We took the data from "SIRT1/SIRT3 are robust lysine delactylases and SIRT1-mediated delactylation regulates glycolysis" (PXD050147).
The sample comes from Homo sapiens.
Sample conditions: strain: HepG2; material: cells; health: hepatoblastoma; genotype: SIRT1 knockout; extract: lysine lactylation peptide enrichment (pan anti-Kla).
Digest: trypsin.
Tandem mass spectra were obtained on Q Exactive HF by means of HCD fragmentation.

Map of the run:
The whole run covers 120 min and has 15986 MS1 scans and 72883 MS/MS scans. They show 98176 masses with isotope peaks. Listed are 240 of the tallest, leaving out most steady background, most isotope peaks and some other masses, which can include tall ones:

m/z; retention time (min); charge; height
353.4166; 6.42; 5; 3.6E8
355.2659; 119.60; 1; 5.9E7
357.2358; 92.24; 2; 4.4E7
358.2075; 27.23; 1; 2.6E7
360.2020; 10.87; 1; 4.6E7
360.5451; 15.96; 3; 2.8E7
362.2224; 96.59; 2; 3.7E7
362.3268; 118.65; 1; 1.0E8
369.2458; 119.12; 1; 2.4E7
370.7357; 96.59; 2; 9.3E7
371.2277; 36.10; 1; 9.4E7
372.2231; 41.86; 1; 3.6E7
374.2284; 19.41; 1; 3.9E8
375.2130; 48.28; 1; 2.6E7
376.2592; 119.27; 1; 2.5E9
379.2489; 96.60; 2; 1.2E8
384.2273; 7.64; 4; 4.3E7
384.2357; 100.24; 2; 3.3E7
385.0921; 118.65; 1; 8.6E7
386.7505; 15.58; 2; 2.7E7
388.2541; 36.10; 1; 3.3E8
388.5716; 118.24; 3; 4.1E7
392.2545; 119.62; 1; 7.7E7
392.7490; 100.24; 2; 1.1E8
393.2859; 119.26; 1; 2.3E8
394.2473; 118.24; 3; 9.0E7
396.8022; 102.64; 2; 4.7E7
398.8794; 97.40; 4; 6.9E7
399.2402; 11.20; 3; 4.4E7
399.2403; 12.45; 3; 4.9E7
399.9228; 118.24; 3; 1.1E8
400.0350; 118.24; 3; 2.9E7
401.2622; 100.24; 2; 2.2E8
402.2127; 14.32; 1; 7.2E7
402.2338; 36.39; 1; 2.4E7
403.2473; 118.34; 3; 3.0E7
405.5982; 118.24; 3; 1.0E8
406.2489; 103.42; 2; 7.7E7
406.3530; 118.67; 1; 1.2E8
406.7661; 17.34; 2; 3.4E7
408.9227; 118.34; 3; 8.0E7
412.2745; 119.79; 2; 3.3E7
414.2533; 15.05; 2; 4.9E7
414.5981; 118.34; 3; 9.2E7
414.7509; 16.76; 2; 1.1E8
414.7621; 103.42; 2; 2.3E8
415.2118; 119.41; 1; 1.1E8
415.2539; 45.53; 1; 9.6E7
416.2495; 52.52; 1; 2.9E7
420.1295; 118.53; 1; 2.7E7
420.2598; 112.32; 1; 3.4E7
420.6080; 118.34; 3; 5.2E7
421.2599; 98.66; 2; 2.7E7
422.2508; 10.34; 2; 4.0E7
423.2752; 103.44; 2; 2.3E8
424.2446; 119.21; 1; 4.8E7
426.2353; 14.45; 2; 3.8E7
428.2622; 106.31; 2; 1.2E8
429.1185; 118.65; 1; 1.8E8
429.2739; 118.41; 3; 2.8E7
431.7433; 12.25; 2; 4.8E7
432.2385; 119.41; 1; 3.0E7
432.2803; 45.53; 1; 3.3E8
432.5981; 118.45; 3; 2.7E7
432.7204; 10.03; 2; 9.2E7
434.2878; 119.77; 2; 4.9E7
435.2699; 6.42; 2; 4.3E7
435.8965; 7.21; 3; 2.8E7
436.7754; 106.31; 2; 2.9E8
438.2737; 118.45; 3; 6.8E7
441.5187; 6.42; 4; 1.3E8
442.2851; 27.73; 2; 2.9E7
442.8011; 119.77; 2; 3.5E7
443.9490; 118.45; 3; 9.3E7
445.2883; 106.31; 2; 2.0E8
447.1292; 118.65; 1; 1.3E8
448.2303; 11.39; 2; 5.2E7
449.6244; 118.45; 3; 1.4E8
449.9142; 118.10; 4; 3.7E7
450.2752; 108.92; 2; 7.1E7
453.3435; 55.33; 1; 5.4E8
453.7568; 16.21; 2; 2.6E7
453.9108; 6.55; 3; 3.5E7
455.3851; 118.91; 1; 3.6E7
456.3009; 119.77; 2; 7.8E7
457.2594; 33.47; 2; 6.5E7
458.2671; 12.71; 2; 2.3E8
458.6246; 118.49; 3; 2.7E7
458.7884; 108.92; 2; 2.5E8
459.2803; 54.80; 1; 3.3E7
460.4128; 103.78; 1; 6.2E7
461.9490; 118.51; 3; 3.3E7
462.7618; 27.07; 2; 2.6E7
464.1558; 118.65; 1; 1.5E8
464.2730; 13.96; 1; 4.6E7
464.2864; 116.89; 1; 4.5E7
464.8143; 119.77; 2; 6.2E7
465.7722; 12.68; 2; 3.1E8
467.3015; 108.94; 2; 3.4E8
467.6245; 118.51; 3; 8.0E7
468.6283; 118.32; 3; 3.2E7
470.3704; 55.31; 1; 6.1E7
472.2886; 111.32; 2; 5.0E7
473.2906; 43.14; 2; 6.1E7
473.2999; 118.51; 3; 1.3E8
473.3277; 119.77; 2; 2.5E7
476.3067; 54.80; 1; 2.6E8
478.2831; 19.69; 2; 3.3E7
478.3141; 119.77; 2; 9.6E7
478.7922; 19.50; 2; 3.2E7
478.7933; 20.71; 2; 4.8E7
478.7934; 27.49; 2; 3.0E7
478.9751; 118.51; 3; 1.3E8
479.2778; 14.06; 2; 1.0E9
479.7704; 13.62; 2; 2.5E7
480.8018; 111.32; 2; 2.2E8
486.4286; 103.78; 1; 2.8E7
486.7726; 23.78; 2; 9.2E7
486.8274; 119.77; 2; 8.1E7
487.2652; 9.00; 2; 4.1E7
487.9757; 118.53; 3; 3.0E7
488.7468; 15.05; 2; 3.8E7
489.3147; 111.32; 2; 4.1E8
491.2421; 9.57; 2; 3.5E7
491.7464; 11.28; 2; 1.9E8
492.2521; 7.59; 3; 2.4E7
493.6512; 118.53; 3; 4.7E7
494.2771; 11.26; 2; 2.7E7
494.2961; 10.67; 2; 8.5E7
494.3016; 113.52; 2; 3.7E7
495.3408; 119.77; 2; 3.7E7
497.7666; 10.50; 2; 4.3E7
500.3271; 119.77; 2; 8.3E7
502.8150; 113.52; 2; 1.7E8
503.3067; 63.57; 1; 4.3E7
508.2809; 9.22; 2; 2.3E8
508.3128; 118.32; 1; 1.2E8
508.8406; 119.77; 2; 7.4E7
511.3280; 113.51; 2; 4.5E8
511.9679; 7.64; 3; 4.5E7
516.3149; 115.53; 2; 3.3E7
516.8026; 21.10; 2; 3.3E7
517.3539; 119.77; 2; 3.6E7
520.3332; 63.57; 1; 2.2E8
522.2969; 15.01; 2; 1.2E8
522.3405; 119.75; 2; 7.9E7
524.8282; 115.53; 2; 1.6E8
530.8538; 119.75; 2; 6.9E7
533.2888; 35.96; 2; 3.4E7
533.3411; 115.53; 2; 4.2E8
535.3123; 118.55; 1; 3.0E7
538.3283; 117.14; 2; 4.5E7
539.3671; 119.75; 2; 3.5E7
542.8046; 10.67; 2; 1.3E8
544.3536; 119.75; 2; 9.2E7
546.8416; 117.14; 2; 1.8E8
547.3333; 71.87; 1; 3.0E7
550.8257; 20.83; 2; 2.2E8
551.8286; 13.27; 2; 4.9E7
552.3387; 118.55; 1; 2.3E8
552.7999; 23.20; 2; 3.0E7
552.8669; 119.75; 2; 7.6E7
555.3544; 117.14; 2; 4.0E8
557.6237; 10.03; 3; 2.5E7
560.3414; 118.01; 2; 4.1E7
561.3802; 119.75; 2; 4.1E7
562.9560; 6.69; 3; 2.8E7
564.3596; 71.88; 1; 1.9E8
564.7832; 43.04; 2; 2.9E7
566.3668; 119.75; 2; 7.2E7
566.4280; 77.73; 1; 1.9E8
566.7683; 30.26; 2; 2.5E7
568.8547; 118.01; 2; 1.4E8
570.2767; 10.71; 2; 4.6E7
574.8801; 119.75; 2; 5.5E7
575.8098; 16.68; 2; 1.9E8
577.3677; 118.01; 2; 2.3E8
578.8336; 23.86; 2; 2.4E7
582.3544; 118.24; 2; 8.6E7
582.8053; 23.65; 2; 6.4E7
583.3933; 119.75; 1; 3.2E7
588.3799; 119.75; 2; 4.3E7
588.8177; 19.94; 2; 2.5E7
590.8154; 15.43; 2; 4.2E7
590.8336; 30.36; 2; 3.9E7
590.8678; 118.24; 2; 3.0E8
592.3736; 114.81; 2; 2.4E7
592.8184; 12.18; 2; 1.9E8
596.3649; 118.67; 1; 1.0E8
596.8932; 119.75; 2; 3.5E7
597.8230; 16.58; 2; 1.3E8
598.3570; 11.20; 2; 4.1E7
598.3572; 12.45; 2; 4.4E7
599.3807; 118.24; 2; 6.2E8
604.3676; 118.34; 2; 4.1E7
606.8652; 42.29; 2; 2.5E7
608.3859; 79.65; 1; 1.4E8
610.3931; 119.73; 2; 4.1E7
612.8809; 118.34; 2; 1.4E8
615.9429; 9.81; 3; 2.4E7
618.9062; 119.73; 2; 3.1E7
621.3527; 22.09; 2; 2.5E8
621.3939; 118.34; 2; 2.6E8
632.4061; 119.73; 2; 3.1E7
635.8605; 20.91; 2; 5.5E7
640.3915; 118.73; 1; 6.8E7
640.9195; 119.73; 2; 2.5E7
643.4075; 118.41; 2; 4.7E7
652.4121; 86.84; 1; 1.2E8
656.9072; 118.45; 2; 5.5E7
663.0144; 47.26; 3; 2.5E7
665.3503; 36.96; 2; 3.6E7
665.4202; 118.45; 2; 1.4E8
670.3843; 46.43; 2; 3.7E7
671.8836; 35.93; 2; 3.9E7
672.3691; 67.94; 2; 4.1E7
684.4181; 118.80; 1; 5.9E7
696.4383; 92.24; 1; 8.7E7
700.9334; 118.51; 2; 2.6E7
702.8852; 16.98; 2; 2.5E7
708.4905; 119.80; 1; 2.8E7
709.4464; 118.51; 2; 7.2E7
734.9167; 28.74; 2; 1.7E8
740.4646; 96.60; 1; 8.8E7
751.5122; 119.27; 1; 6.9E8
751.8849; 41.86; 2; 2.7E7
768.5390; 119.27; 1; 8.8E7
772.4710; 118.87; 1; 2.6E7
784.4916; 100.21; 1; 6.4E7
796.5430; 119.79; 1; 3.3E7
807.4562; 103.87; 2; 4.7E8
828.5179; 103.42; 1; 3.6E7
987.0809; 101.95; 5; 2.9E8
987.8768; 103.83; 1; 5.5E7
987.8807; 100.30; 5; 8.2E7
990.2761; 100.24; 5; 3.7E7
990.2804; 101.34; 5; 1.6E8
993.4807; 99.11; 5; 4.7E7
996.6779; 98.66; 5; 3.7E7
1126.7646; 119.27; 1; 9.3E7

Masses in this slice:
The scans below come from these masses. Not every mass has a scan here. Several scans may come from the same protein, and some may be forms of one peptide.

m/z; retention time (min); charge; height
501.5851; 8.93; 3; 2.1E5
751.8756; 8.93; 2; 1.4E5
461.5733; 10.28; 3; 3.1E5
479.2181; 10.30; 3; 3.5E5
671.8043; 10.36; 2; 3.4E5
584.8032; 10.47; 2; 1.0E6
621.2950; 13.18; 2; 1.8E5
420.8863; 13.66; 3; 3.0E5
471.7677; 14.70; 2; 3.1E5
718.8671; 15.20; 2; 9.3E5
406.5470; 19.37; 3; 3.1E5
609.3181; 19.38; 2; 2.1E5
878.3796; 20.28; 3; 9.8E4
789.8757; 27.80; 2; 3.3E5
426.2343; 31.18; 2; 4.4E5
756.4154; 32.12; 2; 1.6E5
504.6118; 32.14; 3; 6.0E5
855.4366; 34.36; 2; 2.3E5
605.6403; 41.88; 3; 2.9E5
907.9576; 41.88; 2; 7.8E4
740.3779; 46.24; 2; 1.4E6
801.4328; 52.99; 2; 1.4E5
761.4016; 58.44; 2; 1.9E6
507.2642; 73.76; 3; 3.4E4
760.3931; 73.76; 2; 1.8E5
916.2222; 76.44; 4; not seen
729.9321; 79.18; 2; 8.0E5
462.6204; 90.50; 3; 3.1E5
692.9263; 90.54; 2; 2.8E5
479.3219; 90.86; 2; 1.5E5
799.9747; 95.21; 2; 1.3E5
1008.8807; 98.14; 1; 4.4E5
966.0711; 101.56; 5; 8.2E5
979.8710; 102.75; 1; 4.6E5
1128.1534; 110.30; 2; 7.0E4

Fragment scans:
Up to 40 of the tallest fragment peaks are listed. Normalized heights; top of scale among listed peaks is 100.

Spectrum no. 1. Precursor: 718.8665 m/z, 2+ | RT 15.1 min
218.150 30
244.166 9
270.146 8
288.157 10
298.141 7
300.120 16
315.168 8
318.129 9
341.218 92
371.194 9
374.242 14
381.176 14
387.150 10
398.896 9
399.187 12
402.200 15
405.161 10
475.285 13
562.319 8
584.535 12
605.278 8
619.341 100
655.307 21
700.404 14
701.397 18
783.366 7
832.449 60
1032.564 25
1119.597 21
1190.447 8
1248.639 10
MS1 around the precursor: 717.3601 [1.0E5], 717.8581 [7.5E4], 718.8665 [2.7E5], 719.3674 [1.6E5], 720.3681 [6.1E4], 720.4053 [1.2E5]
Call: TSESK[Lactyl]NVGSTGVAK (prob. 75%)
Peak annotations: 218.150 (y2) | 374.242 (y4) | 475.285 (y5) | 562.319 (y6) | 619.341 (y7) | 832.449 (y9) | 1032.564 (y10) | 1119.597 (y11) | 1248.639 (y12) | 318.129 (b3) | 405.161 (b4) | 605.278 (b5) | 700.404 (y8-H2O) | 300.120 (b3-H2O) | 387.150 (b4-H2O) | 270.146 (int(SK[Lactyl]-H2O)) | 288.157 (int(SK[Lactyl])) | 315.168 (int(K[Lactyl]N)) | 402.200 (int(SK[Lactyl]N))

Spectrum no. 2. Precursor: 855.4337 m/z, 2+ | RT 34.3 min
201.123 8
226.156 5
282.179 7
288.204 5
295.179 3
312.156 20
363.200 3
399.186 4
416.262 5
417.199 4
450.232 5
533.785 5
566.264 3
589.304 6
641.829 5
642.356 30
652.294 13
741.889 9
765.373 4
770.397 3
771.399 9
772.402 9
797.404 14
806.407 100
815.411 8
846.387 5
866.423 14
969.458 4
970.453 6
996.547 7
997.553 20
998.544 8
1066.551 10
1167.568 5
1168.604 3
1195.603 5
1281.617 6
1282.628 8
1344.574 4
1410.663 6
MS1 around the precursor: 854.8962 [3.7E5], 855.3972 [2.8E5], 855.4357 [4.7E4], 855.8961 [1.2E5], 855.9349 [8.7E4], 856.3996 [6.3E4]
Call: VTVENTK[Lactyl]TISDSTSR (prob. 90%)
Peak annotations: 363.200 (y3) | 450.232 (y4) | 652.294 (y6) | 765.373 (y7) | 866.423 (y8) | 1066.551 (y9) | 1167.568 (y10) | 1281.617 (y11) | 1410.663 (y12) | 201.123 (b2) | 282.179 (b3-H2O) | 417.199 (int(TISD)) | 1282.628 (y11 M+1)

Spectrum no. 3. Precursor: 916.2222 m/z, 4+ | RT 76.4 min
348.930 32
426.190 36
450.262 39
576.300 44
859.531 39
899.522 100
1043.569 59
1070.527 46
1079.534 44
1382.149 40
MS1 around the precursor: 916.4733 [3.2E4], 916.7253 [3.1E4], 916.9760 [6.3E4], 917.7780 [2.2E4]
Call: VTLQK[Lactyl]PGESSGEGLRPQMASSKNYGSPLISGSTPK with an M+1 precursor (prob. 20%) / VTLQKPGESSGEGLRPQMASSK[Lactyl]NYGSPLISGSTPK with an M+1 precursor (prob. 15%)
These differ only in where the modification sits.
Peak annotations for the first candidate: 576.300 (y6) | 899.522 (y9) | 450.262 (y9^2) | 1043.569 (y11)

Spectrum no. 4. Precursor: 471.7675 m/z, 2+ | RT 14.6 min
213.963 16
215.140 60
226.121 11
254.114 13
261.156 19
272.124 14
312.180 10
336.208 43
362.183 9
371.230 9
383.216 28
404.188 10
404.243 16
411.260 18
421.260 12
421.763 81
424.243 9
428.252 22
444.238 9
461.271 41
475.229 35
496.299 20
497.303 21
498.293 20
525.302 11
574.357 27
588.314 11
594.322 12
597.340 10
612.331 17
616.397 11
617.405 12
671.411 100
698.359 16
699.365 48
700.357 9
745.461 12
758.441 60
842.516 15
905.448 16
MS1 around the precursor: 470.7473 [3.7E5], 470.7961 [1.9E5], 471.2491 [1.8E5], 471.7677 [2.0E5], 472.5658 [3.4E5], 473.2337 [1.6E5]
Call: SPSPLK[Lactyl]NK (prob. 85%)
Peak annotations: 261.156 (y2) | 461.271 (y3) | 574.357 (y4) | 671.411 (y5) | 336.208 (y5^2) | 758.441 (y6) | 428.252 (y7^2) | 272.124 (b3) | 254.114 (b3-H2O) | 411.260 (int(PLK[Lactyl])) | 498.293 (int(SPLK[Lactyl])) | 525.302 (int(PLK[Lactyl]N))

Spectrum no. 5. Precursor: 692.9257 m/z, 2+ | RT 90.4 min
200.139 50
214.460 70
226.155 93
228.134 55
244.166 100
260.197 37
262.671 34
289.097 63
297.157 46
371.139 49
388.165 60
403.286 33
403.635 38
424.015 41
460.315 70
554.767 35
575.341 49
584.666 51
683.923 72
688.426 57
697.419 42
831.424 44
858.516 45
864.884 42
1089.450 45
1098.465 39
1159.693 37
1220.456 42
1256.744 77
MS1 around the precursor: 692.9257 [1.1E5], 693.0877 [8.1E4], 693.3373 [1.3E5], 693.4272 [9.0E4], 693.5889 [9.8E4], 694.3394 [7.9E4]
Call: KPSLTAVIDK[Lactyl]LK (prob. 70%)
Peak annotations: 260.197 (y2) | 460.315 (y3) | 575.341 (y4) | 688.426 (y5) | 1159.693 (y10) | 1256.744 (y11) | 226.155 (b2) | 697.419 (b7) | 683.923 (precursor-H2O^2)

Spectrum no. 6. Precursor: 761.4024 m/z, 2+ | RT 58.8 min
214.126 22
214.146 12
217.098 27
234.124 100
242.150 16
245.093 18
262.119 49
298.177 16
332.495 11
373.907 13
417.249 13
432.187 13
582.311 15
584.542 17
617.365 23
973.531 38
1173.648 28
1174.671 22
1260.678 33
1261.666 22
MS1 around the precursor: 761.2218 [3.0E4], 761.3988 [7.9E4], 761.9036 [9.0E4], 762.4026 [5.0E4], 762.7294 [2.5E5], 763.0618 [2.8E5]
Call: NFSTVDIQK[Lactyl]NGVK (prob. 40%)
Peak annotations: 417.249 (y4) | 617.365 (y5) | 973.531 (y8) | 1173.648 (y10) | 1260.678 (y11) | 262.119 (b2) | 245.093 (b2-NH3) | 432.187 (b4-H2O) | 234.124 (a2) | 242.150 (int(IQ))

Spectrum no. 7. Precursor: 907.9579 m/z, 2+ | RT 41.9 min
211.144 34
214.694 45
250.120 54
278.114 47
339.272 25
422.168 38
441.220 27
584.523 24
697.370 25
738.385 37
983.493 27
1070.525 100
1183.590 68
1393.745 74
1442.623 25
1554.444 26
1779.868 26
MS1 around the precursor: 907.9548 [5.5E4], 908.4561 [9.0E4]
Call: NYGSPLISGSTPK[Lactyl]HER (prob. 40%)
Peak annotations: 441.220 (y3) | 738.385 (y5) | 983.493 (y8) | 1070.525 (y9) | 1393.745 (y12) | 697.370 (y12^2) | 278.114 (b2) | 422.168 (b4) | 250.120 (a2) | 211.144 (int(PL))

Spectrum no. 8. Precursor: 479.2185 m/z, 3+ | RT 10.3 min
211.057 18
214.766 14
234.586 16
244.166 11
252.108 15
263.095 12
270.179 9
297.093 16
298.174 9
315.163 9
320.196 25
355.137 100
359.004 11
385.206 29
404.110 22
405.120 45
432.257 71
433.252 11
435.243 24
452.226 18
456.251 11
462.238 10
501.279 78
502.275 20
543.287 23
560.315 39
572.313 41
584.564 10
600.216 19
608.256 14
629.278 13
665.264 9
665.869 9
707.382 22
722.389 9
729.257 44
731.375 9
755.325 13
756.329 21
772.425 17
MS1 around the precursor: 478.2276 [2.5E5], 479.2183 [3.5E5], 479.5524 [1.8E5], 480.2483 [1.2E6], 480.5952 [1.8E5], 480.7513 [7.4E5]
Call: HNM[Oxidation]SGGEFQGK[Lactyl]R (prob. 40%)
Peak annotations: 432.257 (y3) | 560.315 (y4) | 707.382 (y5) | 252.108 (b2) | 600.216 (b6) | 729.257 (b7) | 543.287 (y4-NH3) | 234.586 (b4-H2O^2) | 263.095 (b5-H2O^2) | 665.264 (b7-CH4SO)

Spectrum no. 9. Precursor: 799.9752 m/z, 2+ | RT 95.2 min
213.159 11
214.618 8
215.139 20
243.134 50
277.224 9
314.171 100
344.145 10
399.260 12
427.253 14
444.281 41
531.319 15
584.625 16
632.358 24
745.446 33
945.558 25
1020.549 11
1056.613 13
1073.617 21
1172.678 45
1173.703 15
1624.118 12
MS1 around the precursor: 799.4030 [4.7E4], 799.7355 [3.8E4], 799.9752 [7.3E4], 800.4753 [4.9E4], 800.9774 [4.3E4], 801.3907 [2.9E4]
Call: LEAIVQK[Lactyl]ITSPSLK (prob. 90%)
Peak annotations: 444.281 (y4) | 531.319 (y5) | 632.358 (y6) | 745.446 (y7) | 945.558 (y8) | 1073.617 (y9) | 1172.678 (y10) | 243.134 (b2) | 314.171 (b3) | 427.253 (b4) | 215.139 (a2) | 399.260 (a4) | 213.159 (int(IV))

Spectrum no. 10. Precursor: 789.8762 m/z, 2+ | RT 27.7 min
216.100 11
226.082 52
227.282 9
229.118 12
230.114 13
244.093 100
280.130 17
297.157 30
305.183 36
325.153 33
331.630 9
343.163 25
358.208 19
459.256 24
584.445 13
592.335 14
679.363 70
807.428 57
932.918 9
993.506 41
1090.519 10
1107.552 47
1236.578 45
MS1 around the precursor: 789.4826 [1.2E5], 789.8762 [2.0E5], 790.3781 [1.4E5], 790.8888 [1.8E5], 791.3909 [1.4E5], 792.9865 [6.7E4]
Call: ENVENWQSSK[Lactyl]SAK (prob. 90%)
Peak annotations: 305.183 (y3) | 592.335 (y5) | 679.363 (y6) | 807.428 (y7) | 993.506 (y8) | 1107.552 (y9) | 1236.578 (y10) | 244.093 (b2) | 343.163 (b3) | 1090.519 (y9-NH3) | 226.082 (b2-H2O) | 325.153 (b3-H2O) | 216.100 (a2) | 229.118 (int(VE))

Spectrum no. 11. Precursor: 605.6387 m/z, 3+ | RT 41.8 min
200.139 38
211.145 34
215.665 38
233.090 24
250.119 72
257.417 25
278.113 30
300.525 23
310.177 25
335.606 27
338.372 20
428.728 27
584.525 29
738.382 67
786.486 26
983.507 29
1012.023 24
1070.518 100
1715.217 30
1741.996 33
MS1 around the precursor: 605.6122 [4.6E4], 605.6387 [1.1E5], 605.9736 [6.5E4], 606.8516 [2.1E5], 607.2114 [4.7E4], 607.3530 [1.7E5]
Call: NYGSPLISGSTPK[Lactyl]HER (prob. 40%)
Peak annotations: 738.382 (y5) | 983.507 (y8) | 1070.518 (y9) | 278.113 (b2) | 250.119 (a2) | 211.145 (int(PL))

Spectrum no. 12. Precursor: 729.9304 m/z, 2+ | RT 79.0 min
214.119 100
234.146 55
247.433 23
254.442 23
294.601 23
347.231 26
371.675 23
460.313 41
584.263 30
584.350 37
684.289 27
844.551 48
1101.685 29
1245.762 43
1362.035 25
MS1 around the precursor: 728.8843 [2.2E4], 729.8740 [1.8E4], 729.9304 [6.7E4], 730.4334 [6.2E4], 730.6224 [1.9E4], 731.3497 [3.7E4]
Call: NVGSTGVAK[Lactyl]IIISK (prob. 40%)
Peak annotations: 234.146 (y2) | 347.231 (y3) | 460.313 (y4) | 844.551 (y7) | 1101.685 (y10) | 1245.762 (y12) | 214.119 (b2)

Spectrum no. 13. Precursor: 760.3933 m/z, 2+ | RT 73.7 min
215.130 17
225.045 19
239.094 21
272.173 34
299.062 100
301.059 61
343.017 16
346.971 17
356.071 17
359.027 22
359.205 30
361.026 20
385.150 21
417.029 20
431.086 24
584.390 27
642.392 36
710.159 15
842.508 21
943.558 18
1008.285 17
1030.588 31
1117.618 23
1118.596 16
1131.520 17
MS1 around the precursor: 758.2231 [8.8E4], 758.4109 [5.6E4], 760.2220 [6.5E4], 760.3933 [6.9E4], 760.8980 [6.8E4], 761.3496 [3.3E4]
Call: ESWSSTK[Lactyl]GILSPR (prob. 90%)
Peak annotations: 272.173 (y2) | 359.205 (y3) | 642.392 (y6) | 842.508 (y7) | 943.558 (y8) | 1030.588 (y9) | 1117.618 (y10) | 385.150 (b3-H2O)

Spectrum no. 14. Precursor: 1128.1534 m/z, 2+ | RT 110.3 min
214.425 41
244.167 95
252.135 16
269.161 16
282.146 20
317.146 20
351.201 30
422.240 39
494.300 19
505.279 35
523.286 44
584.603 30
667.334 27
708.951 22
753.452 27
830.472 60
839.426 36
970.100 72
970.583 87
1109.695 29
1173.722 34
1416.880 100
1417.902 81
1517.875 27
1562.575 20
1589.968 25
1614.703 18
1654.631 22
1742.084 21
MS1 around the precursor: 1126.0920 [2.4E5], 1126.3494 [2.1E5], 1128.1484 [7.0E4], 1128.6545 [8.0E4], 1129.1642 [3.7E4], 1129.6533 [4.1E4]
Call: none found

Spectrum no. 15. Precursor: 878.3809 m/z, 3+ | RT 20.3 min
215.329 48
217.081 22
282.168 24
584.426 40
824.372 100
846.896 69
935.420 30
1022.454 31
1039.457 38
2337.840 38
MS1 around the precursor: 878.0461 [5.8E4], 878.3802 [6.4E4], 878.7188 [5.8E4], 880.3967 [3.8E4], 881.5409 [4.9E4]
Call: SEGSSSSK[Lactyl]LSSSM[Oxidation]YSSQGSSGSSQSK with an M+1 precursor (prob. 40%)
Peak annotations: 824.372 (y9) | 1039.457 (y11) | 217.081 (b2) | 935.420 (b9) | 1022.454 (b10)

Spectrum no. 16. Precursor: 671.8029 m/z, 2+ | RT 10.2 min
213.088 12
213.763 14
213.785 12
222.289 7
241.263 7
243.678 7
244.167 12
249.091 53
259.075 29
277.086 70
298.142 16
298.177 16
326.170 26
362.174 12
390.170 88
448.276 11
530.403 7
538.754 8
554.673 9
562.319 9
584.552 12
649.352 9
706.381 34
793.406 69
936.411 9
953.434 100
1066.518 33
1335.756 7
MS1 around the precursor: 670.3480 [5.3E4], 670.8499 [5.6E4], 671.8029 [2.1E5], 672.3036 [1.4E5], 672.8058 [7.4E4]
Call: M[Oxidation]EIC[Carbamidomethyl]SGSNK[Lactyl]TK (prob. 75%)
Peak annotations: 448.276 (y3) | 562.319 (y4) | 649.352 (y5) | 706.381 (y6) | 793.406 (y7) | 953.434 (y8) | 1066.518 (y9) | 277.086 (b2) | 390.170 (b3) | 936.411 (y8-NH3) | 213.088 (b2-CH4SO) | 259.075 (b2-H2O) | 326.170 (b3-CH4SO) | 249.091 (a2) | 362.174 (a3)

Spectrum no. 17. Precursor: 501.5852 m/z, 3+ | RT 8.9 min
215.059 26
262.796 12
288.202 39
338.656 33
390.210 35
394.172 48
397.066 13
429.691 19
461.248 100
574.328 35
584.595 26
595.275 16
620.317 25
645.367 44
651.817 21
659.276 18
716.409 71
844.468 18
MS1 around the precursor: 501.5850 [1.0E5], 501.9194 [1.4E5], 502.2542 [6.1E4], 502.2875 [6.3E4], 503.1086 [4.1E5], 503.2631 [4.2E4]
Call: K[Lactyl]SM[Oxidation]SHQAAIASQR (prob. 90%)
Peak annotations: 390.210 (y3) | 461.248 (y4) | 574.328 (y5) | 645.367 (y6) | 716.409 (y7) | 844.468 (y8) | 651.817 (y12^2) | 659.276 (b5) | 394.172 (b6^2) | 429.691 (b7^2)

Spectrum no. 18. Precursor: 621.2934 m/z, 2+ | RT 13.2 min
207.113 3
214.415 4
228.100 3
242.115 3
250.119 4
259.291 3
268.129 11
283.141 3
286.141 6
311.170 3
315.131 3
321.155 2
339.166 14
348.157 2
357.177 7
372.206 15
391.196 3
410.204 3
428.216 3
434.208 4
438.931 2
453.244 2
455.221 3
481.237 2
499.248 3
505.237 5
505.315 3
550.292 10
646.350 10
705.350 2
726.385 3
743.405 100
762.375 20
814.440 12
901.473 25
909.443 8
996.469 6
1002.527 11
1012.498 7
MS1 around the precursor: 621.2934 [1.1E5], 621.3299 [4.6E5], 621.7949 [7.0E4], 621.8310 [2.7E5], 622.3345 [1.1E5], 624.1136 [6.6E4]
Call: TGSSFGK[Lactyl]NSER (prob. 90%)
Peak annotations: 391.196 (y3) | 505.237 (y4) | 705.350 (y5) | 762.375 (y6) | 909.443 (y7) | 455.221 (y7^2) | 996.469 (y8) | 228.100 (b3-H2O) | 315.131 (b4-H2O)

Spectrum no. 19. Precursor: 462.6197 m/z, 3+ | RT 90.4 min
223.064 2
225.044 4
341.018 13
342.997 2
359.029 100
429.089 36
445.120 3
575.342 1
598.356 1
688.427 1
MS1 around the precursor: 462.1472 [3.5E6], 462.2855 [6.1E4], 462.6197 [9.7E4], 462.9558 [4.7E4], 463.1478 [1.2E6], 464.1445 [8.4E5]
Call: KPSLTAVIDK[Lactyl]LK with an M+1 precursor (prob. 30%) / KPSLTAVIDKLK[Lactyl] with an M+1 precursor (prob. 10%)
These differ only in where the modification sits.
Peak annotations for the first candidate: 575.342 (y4) | 688.427 (y5) | 598.356 (b6)

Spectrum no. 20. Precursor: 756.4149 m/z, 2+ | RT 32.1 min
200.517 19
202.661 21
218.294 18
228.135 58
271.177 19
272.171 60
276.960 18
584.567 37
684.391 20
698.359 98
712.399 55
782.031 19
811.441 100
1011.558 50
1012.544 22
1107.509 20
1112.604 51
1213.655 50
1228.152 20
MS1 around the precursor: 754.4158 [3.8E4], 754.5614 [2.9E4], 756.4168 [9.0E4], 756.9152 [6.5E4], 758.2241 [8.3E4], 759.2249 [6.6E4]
Call: GLGATTK[Lactyl]ITTSHPR (prob. 90%)
Peak annotations: 272.171 (y2) | 698.359 (y6) | 811.441 (y7) | 1011.558 (y8) | 1112.604 (y9) | 1213.655 (y10) | 228.135 (b3)

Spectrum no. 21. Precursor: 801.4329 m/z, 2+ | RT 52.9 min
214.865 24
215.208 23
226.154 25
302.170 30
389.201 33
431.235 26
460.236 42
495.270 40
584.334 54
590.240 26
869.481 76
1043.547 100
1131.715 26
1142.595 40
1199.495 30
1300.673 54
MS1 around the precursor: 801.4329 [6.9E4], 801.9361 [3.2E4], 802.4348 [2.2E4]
Call: K[Lactyl]TSAVSSPLLDQQR (prob. 40%)
Peak annotations: 431.235 (y3) | 869.481 (y7) | 1043.547 (y9) | 1300.673 (y12) | 302.170 (b2) | 389.201 (b3) | 460.236 (b4)

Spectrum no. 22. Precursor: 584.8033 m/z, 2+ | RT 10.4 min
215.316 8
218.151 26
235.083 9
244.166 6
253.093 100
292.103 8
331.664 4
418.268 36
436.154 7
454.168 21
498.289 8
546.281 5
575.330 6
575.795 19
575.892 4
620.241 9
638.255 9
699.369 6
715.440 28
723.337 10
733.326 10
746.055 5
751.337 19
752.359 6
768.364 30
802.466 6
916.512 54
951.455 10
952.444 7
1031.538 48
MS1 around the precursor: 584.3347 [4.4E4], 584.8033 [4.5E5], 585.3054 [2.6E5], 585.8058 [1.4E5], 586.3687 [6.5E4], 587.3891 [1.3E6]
Call: HDGGSPSIK[Lactyl]AK (prob. 75%)
Peak annotations: 218.151 (y2) | 418.268 (y3) | 715.440 (y6) | 802.466 (y7) | 916.512 (y9) | 1031.538 (y10) | 253.093 (b2) | 454.168 (b5) | 638.255 (b7) | 751.337 (b8) | 951.455 (b9) | 235.083 (b2-H2O) | 292.103 (b3-H2O) | 436.154 (b5-H2O) | 620.241 (b7-H2O) | 733.326 (b8-H2O) | 575.795 (precursor-H2O^2)

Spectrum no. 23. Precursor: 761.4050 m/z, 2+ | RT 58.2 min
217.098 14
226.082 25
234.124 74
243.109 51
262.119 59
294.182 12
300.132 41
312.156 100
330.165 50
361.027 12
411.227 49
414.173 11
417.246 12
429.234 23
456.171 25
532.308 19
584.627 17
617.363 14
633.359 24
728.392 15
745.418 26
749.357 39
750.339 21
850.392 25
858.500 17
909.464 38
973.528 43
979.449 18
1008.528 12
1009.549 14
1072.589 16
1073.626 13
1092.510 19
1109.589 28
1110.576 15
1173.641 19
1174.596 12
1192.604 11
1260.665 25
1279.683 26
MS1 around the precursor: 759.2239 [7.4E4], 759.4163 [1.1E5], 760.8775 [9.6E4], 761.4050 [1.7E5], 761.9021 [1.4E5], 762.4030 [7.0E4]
Call: NFSTVDIQK[Lactyl]NGVK (prob. 75%)
Peak annotations: 417.246 (y4) | 617.363 (y5) | 745.418 (y6) | 858.500 (y7) | 973.528 (y8) | 1072.589 (y9) | 1173.641 (y10) | 1260.665 (y11) | 262.119 (b2) | 728.392 (y6-NH3) | 234.124 (a2) | 429.234 (int(TVDI))

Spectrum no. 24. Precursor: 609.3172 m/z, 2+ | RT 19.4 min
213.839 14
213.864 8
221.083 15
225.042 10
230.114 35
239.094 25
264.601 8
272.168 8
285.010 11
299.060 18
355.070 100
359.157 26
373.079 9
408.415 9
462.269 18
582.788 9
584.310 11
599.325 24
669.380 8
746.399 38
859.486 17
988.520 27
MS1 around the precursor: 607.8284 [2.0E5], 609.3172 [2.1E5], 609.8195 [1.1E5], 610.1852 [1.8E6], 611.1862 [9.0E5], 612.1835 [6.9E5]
Call: TQEIFHSK[Lactyl]R (prob. 85%)
Peak annotations: 462.269 (y3) | 599.325 (y4) | 746.399 (y5) | 859.486 (y6) | 988.520 (y7) | 230.114 (b2) | 359.157 (b3)

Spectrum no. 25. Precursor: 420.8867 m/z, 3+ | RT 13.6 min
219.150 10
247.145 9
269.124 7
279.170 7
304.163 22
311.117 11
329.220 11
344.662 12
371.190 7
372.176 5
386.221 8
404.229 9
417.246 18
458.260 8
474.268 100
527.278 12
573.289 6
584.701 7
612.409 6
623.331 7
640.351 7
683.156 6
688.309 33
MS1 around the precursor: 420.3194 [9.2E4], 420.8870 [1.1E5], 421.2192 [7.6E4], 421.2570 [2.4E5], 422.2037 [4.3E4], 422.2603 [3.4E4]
Call: K[Lactyl]KEDDVGIER (prob. 50%) / KK[Lactyl]EDDVGIER (prob. 40%)
These differ only in where the modification sits.
Peak annotations for the first candidate: 304.163 (y2) | 417.246 (y3) | 474.268 (y4) | 329.220 (b2) | 458.260 (b3) | 573.289 (b4) | 688.309 (b5) | 344.662 (b5^2)

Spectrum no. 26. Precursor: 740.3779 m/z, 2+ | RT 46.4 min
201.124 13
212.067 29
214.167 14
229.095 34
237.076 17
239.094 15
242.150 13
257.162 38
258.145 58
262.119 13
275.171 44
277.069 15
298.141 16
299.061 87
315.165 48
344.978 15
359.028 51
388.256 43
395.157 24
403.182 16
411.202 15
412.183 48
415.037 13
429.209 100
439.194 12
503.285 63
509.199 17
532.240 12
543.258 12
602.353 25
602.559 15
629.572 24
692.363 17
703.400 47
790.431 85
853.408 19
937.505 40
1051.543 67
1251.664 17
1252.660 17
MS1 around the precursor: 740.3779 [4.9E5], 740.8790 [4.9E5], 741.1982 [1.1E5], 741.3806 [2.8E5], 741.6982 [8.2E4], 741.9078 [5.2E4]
Call: NNK[Lactyl]NFSTVDIQK (prob. 75%)
Peak annotations: 275.171 (y2) | 388.256 (y3) | 503.285 (y4) | 602.353 (y5) | 703.400 (y6) | 790.431 (y7) | 937.505 (y8) | 1051.543 (y9) | 1251.664 (y10) | 229.095 (b2) | 429.209 (b3) | 543.258 (b4) | 257.162 (y2-H2O) | 258.145 (y2-NH3) | 212.067 (b2-NH3) | 411.202 (b3-H2O) | 412.183 (b3-NH3) | 201.124 (int(TV)) | 242.150 (int(IQ)) | 262.119 (int(NF)) | 315.165 (int(NK[Lactyl])) | 403.182 (int(STVD)) | 1252.660 (y10 M+1)

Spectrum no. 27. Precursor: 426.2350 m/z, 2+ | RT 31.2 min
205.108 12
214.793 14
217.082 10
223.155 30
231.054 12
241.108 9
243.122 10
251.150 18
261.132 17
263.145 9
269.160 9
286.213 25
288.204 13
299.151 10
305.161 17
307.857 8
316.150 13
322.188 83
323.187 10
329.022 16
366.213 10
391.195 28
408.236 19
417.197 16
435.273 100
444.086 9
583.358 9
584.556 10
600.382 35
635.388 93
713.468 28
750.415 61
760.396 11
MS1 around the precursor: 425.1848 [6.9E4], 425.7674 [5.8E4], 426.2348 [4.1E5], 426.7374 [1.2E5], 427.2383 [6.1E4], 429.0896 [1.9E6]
Call: TDLSIFR (prob. 55%)
Peak annotations: 322.188 (y2) | 435.273 (y3) | 635.388 (y5) | 750.415 (y6) | 217.082 (b2) | 417.197 (b4) | 305.161 (y2-NH3) | 316.150 (int(DLS))

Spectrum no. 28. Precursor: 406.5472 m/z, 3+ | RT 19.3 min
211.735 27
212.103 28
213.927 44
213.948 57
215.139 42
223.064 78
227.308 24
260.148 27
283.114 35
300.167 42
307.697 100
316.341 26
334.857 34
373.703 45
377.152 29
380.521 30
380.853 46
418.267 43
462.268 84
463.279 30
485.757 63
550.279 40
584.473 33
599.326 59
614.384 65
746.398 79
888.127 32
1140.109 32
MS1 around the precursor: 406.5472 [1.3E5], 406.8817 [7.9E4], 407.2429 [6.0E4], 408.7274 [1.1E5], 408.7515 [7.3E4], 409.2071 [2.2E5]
Call: TQEIFHSK[Lactyl]R (prob. 40%)
Peak annotations: 462.268 (y3) | 599.326 (y4) | 300.167 (y4^2) | 746.398 (y5) | 373.703 (y5^2) | 485.757 (y7-H2O^2) | 550.279 (y8-NH3^2) | 212.103 (b2-H2O)

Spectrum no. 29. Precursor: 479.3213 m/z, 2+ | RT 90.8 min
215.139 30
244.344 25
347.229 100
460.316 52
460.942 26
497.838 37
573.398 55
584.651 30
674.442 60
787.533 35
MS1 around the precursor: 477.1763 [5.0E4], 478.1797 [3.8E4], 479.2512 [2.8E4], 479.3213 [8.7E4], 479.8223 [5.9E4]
Call: GLLTILK[Lactyl]K (prob. 60%) / GLLTILKK[Lactyl] (prob. 15%)
These differ only in where the modification sits.
Peak annotations for the first candidate: 347.229 (y2) | 460.316 (y3) | 573.398 (y4) | 674.442 (y5) | 787.533 (y6) | 215.139 (int(LT))

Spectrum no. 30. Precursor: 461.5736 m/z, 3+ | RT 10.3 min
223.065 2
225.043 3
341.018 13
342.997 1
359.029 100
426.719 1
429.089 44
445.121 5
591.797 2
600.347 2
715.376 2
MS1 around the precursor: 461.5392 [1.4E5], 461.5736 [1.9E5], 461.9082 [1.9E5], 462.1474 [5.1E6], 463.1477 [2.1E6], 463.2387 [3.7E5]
Call: K[Lactyl]GSVSHDTVQPR (prob. 40%)
Peak annotations: 600.347 (y5) | 715.376 (y6) | 426.719 (y7^2) | 591.797 (y11^2)

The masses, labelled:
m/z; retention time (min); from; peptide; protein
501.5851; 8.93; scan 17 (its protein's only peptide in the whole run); K[Lactyl]SM[Oxidation]SHQAAIASQR; VPS26B (rests on one peptide)
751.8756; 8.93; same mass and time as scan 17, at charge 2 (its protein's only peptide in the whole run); K[Lactyl]SM[Oxidation]SHQAAIASQR; VPS26B (rests on one peptide)
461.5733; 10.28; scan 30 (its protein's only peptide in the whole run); K[Lactyl]GSVSHDTVQPR (only a guess); REPS1, if the peptide is right (rests on one peptide)
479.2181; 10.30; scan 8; HNM[Oxidation]SGGEFQGK[Lactyl]R (only a guess); MED1, if the peptide is right
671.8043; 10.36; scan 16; M[Oxidation]EIC[Carbamidomethyl]SGSNK[Lactyl]TK (uncertain); MED1, if the peptide is right
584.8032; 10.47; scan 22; HDGGSPSIK[Lactyl]AK (uncertain); MED1, if the peptide is right
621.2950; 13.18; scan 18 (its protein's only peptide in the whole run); TGSSFGK[Lactyl]NSER; ZRSR2P1 (or a close relative) (rests on one peptide)
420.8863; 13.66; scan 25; K[Lactyl]KEDDVGIER (site uncertain); ZC3H13
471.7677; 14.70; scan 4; SPSPLK[Lactyl]NK; PCF11
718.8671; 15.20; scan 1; TSESK[Lactyl]NVGSTGVAK (uncertain); MED1, if the peptide is right
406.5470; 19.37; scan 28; TQEIFHSK[Lactyl]R (only a guess); RAI1, if the peptide is right
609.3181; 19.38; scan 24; TQEIFHSK[Lactyl]R; RAI1
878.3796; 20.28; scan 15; SEGSSSSK[Lactyl]LSSSM[Oxidation]YSSQGSSGSSQSK with an M+1 precursor (only a guess); MED1, if the peptide is right
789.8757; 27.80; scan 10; ENVENWQSSK[Lactyl]SAK; PCF11
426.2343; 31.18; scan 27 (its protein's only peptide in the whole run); TDLSIFR (uncertain); ASPM, if the peptide is right (rests on one peptide)
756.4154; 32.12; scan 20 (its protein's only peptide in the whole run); GLGATTK[Lactyl]ITTSHPR; KIFC1 (rests on one peptide)
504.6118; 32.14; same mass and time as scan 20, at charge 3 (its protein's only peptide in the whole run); GLGATTK[Lactyl]ITTSHPR; KIFC1 (rests on one peptide)
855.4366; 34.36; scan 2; VTVENTK[Lactyl]TISDSTSR; ZC3H13
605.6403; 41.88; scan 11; NYGSPLISGSTPK[Lactyl]HER (only a guess); MED1, if the peptide is right
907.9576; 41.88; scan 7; NYGSPLISGSTPK[Lactyl]HER (only a guess); MED1, if the peptide is right
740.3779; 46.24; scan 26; NNK[Lactyl]NFSTVDIQK (uncertain); MSH2, if the peptide is right
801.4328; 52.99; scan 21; K[Lactyl]TSAVSSPLLDQQR (only a guess); ZC3H13, if the peptide is right
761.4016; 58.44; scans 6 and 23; NFSTVDIQK[Lactyl]NGVK (uncertain); MSH2, if the peptide is right
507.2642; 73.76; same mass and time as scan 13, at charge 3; ESWSSTK[Lactyl]GILSPR; PCF11
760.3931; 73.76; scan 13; ESWSSTK[Lactyl]GILSPR; PCF11
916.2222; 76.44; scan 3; VTLQK[Lactyl]PGESSGEGLRPQMASSKNYGSPLISGSTPK with an M+1 precursor (only a guess); MED1, if the peptide is right
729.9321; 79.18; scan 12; NVGSTGVAK[Lactyl]IIISK (only a guess); MED1, if the peptide is right
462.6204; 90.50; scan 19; KPSLTAVIDK[Lactyl]LK with an M+1 precursor (only a guess); MED1, if the peptide is right
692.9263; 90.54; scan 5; KPSLTAVIDK[Lactyl]LK (uncertain); MED1, if the peptide is right
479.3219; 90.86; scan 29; GLLTILK[Lactyl]K (uncertain); ARL2, if the peptide is right
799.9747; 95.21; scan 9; LEAIVQK[Lactyl]ITSPSLK; RAI1
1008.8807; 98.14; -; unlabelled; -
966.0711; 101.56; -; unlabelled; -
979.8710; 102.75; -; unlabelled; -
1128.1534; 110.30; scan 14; unlabelled; -

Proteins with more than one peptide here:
- Scans 2 and 25: 2 peptides of Zinc finger CCCH domain-containing protein 13 (ZC3H13, Q5T200). These scans cover residues 8-22 and 970-979 of its 1668 residues. Scan 21 may belong here too.
- Scans 4, 10 and 13: 3 peptides of Pre-mRNA cleavage complex 2 protein Pcf11 (PCF11, O94913). These scans cover residues 370-377, 583-595 and 623-635 of its 1555 residues.
- Scans 9 and 24: 2 peptides of Retinoic acid-induced protein 1 (RAI1, Q7Z5J4). These scans cover residues 1152-1160 and 1329-1342 of its 1906 residues. Scan 28 may belong here too.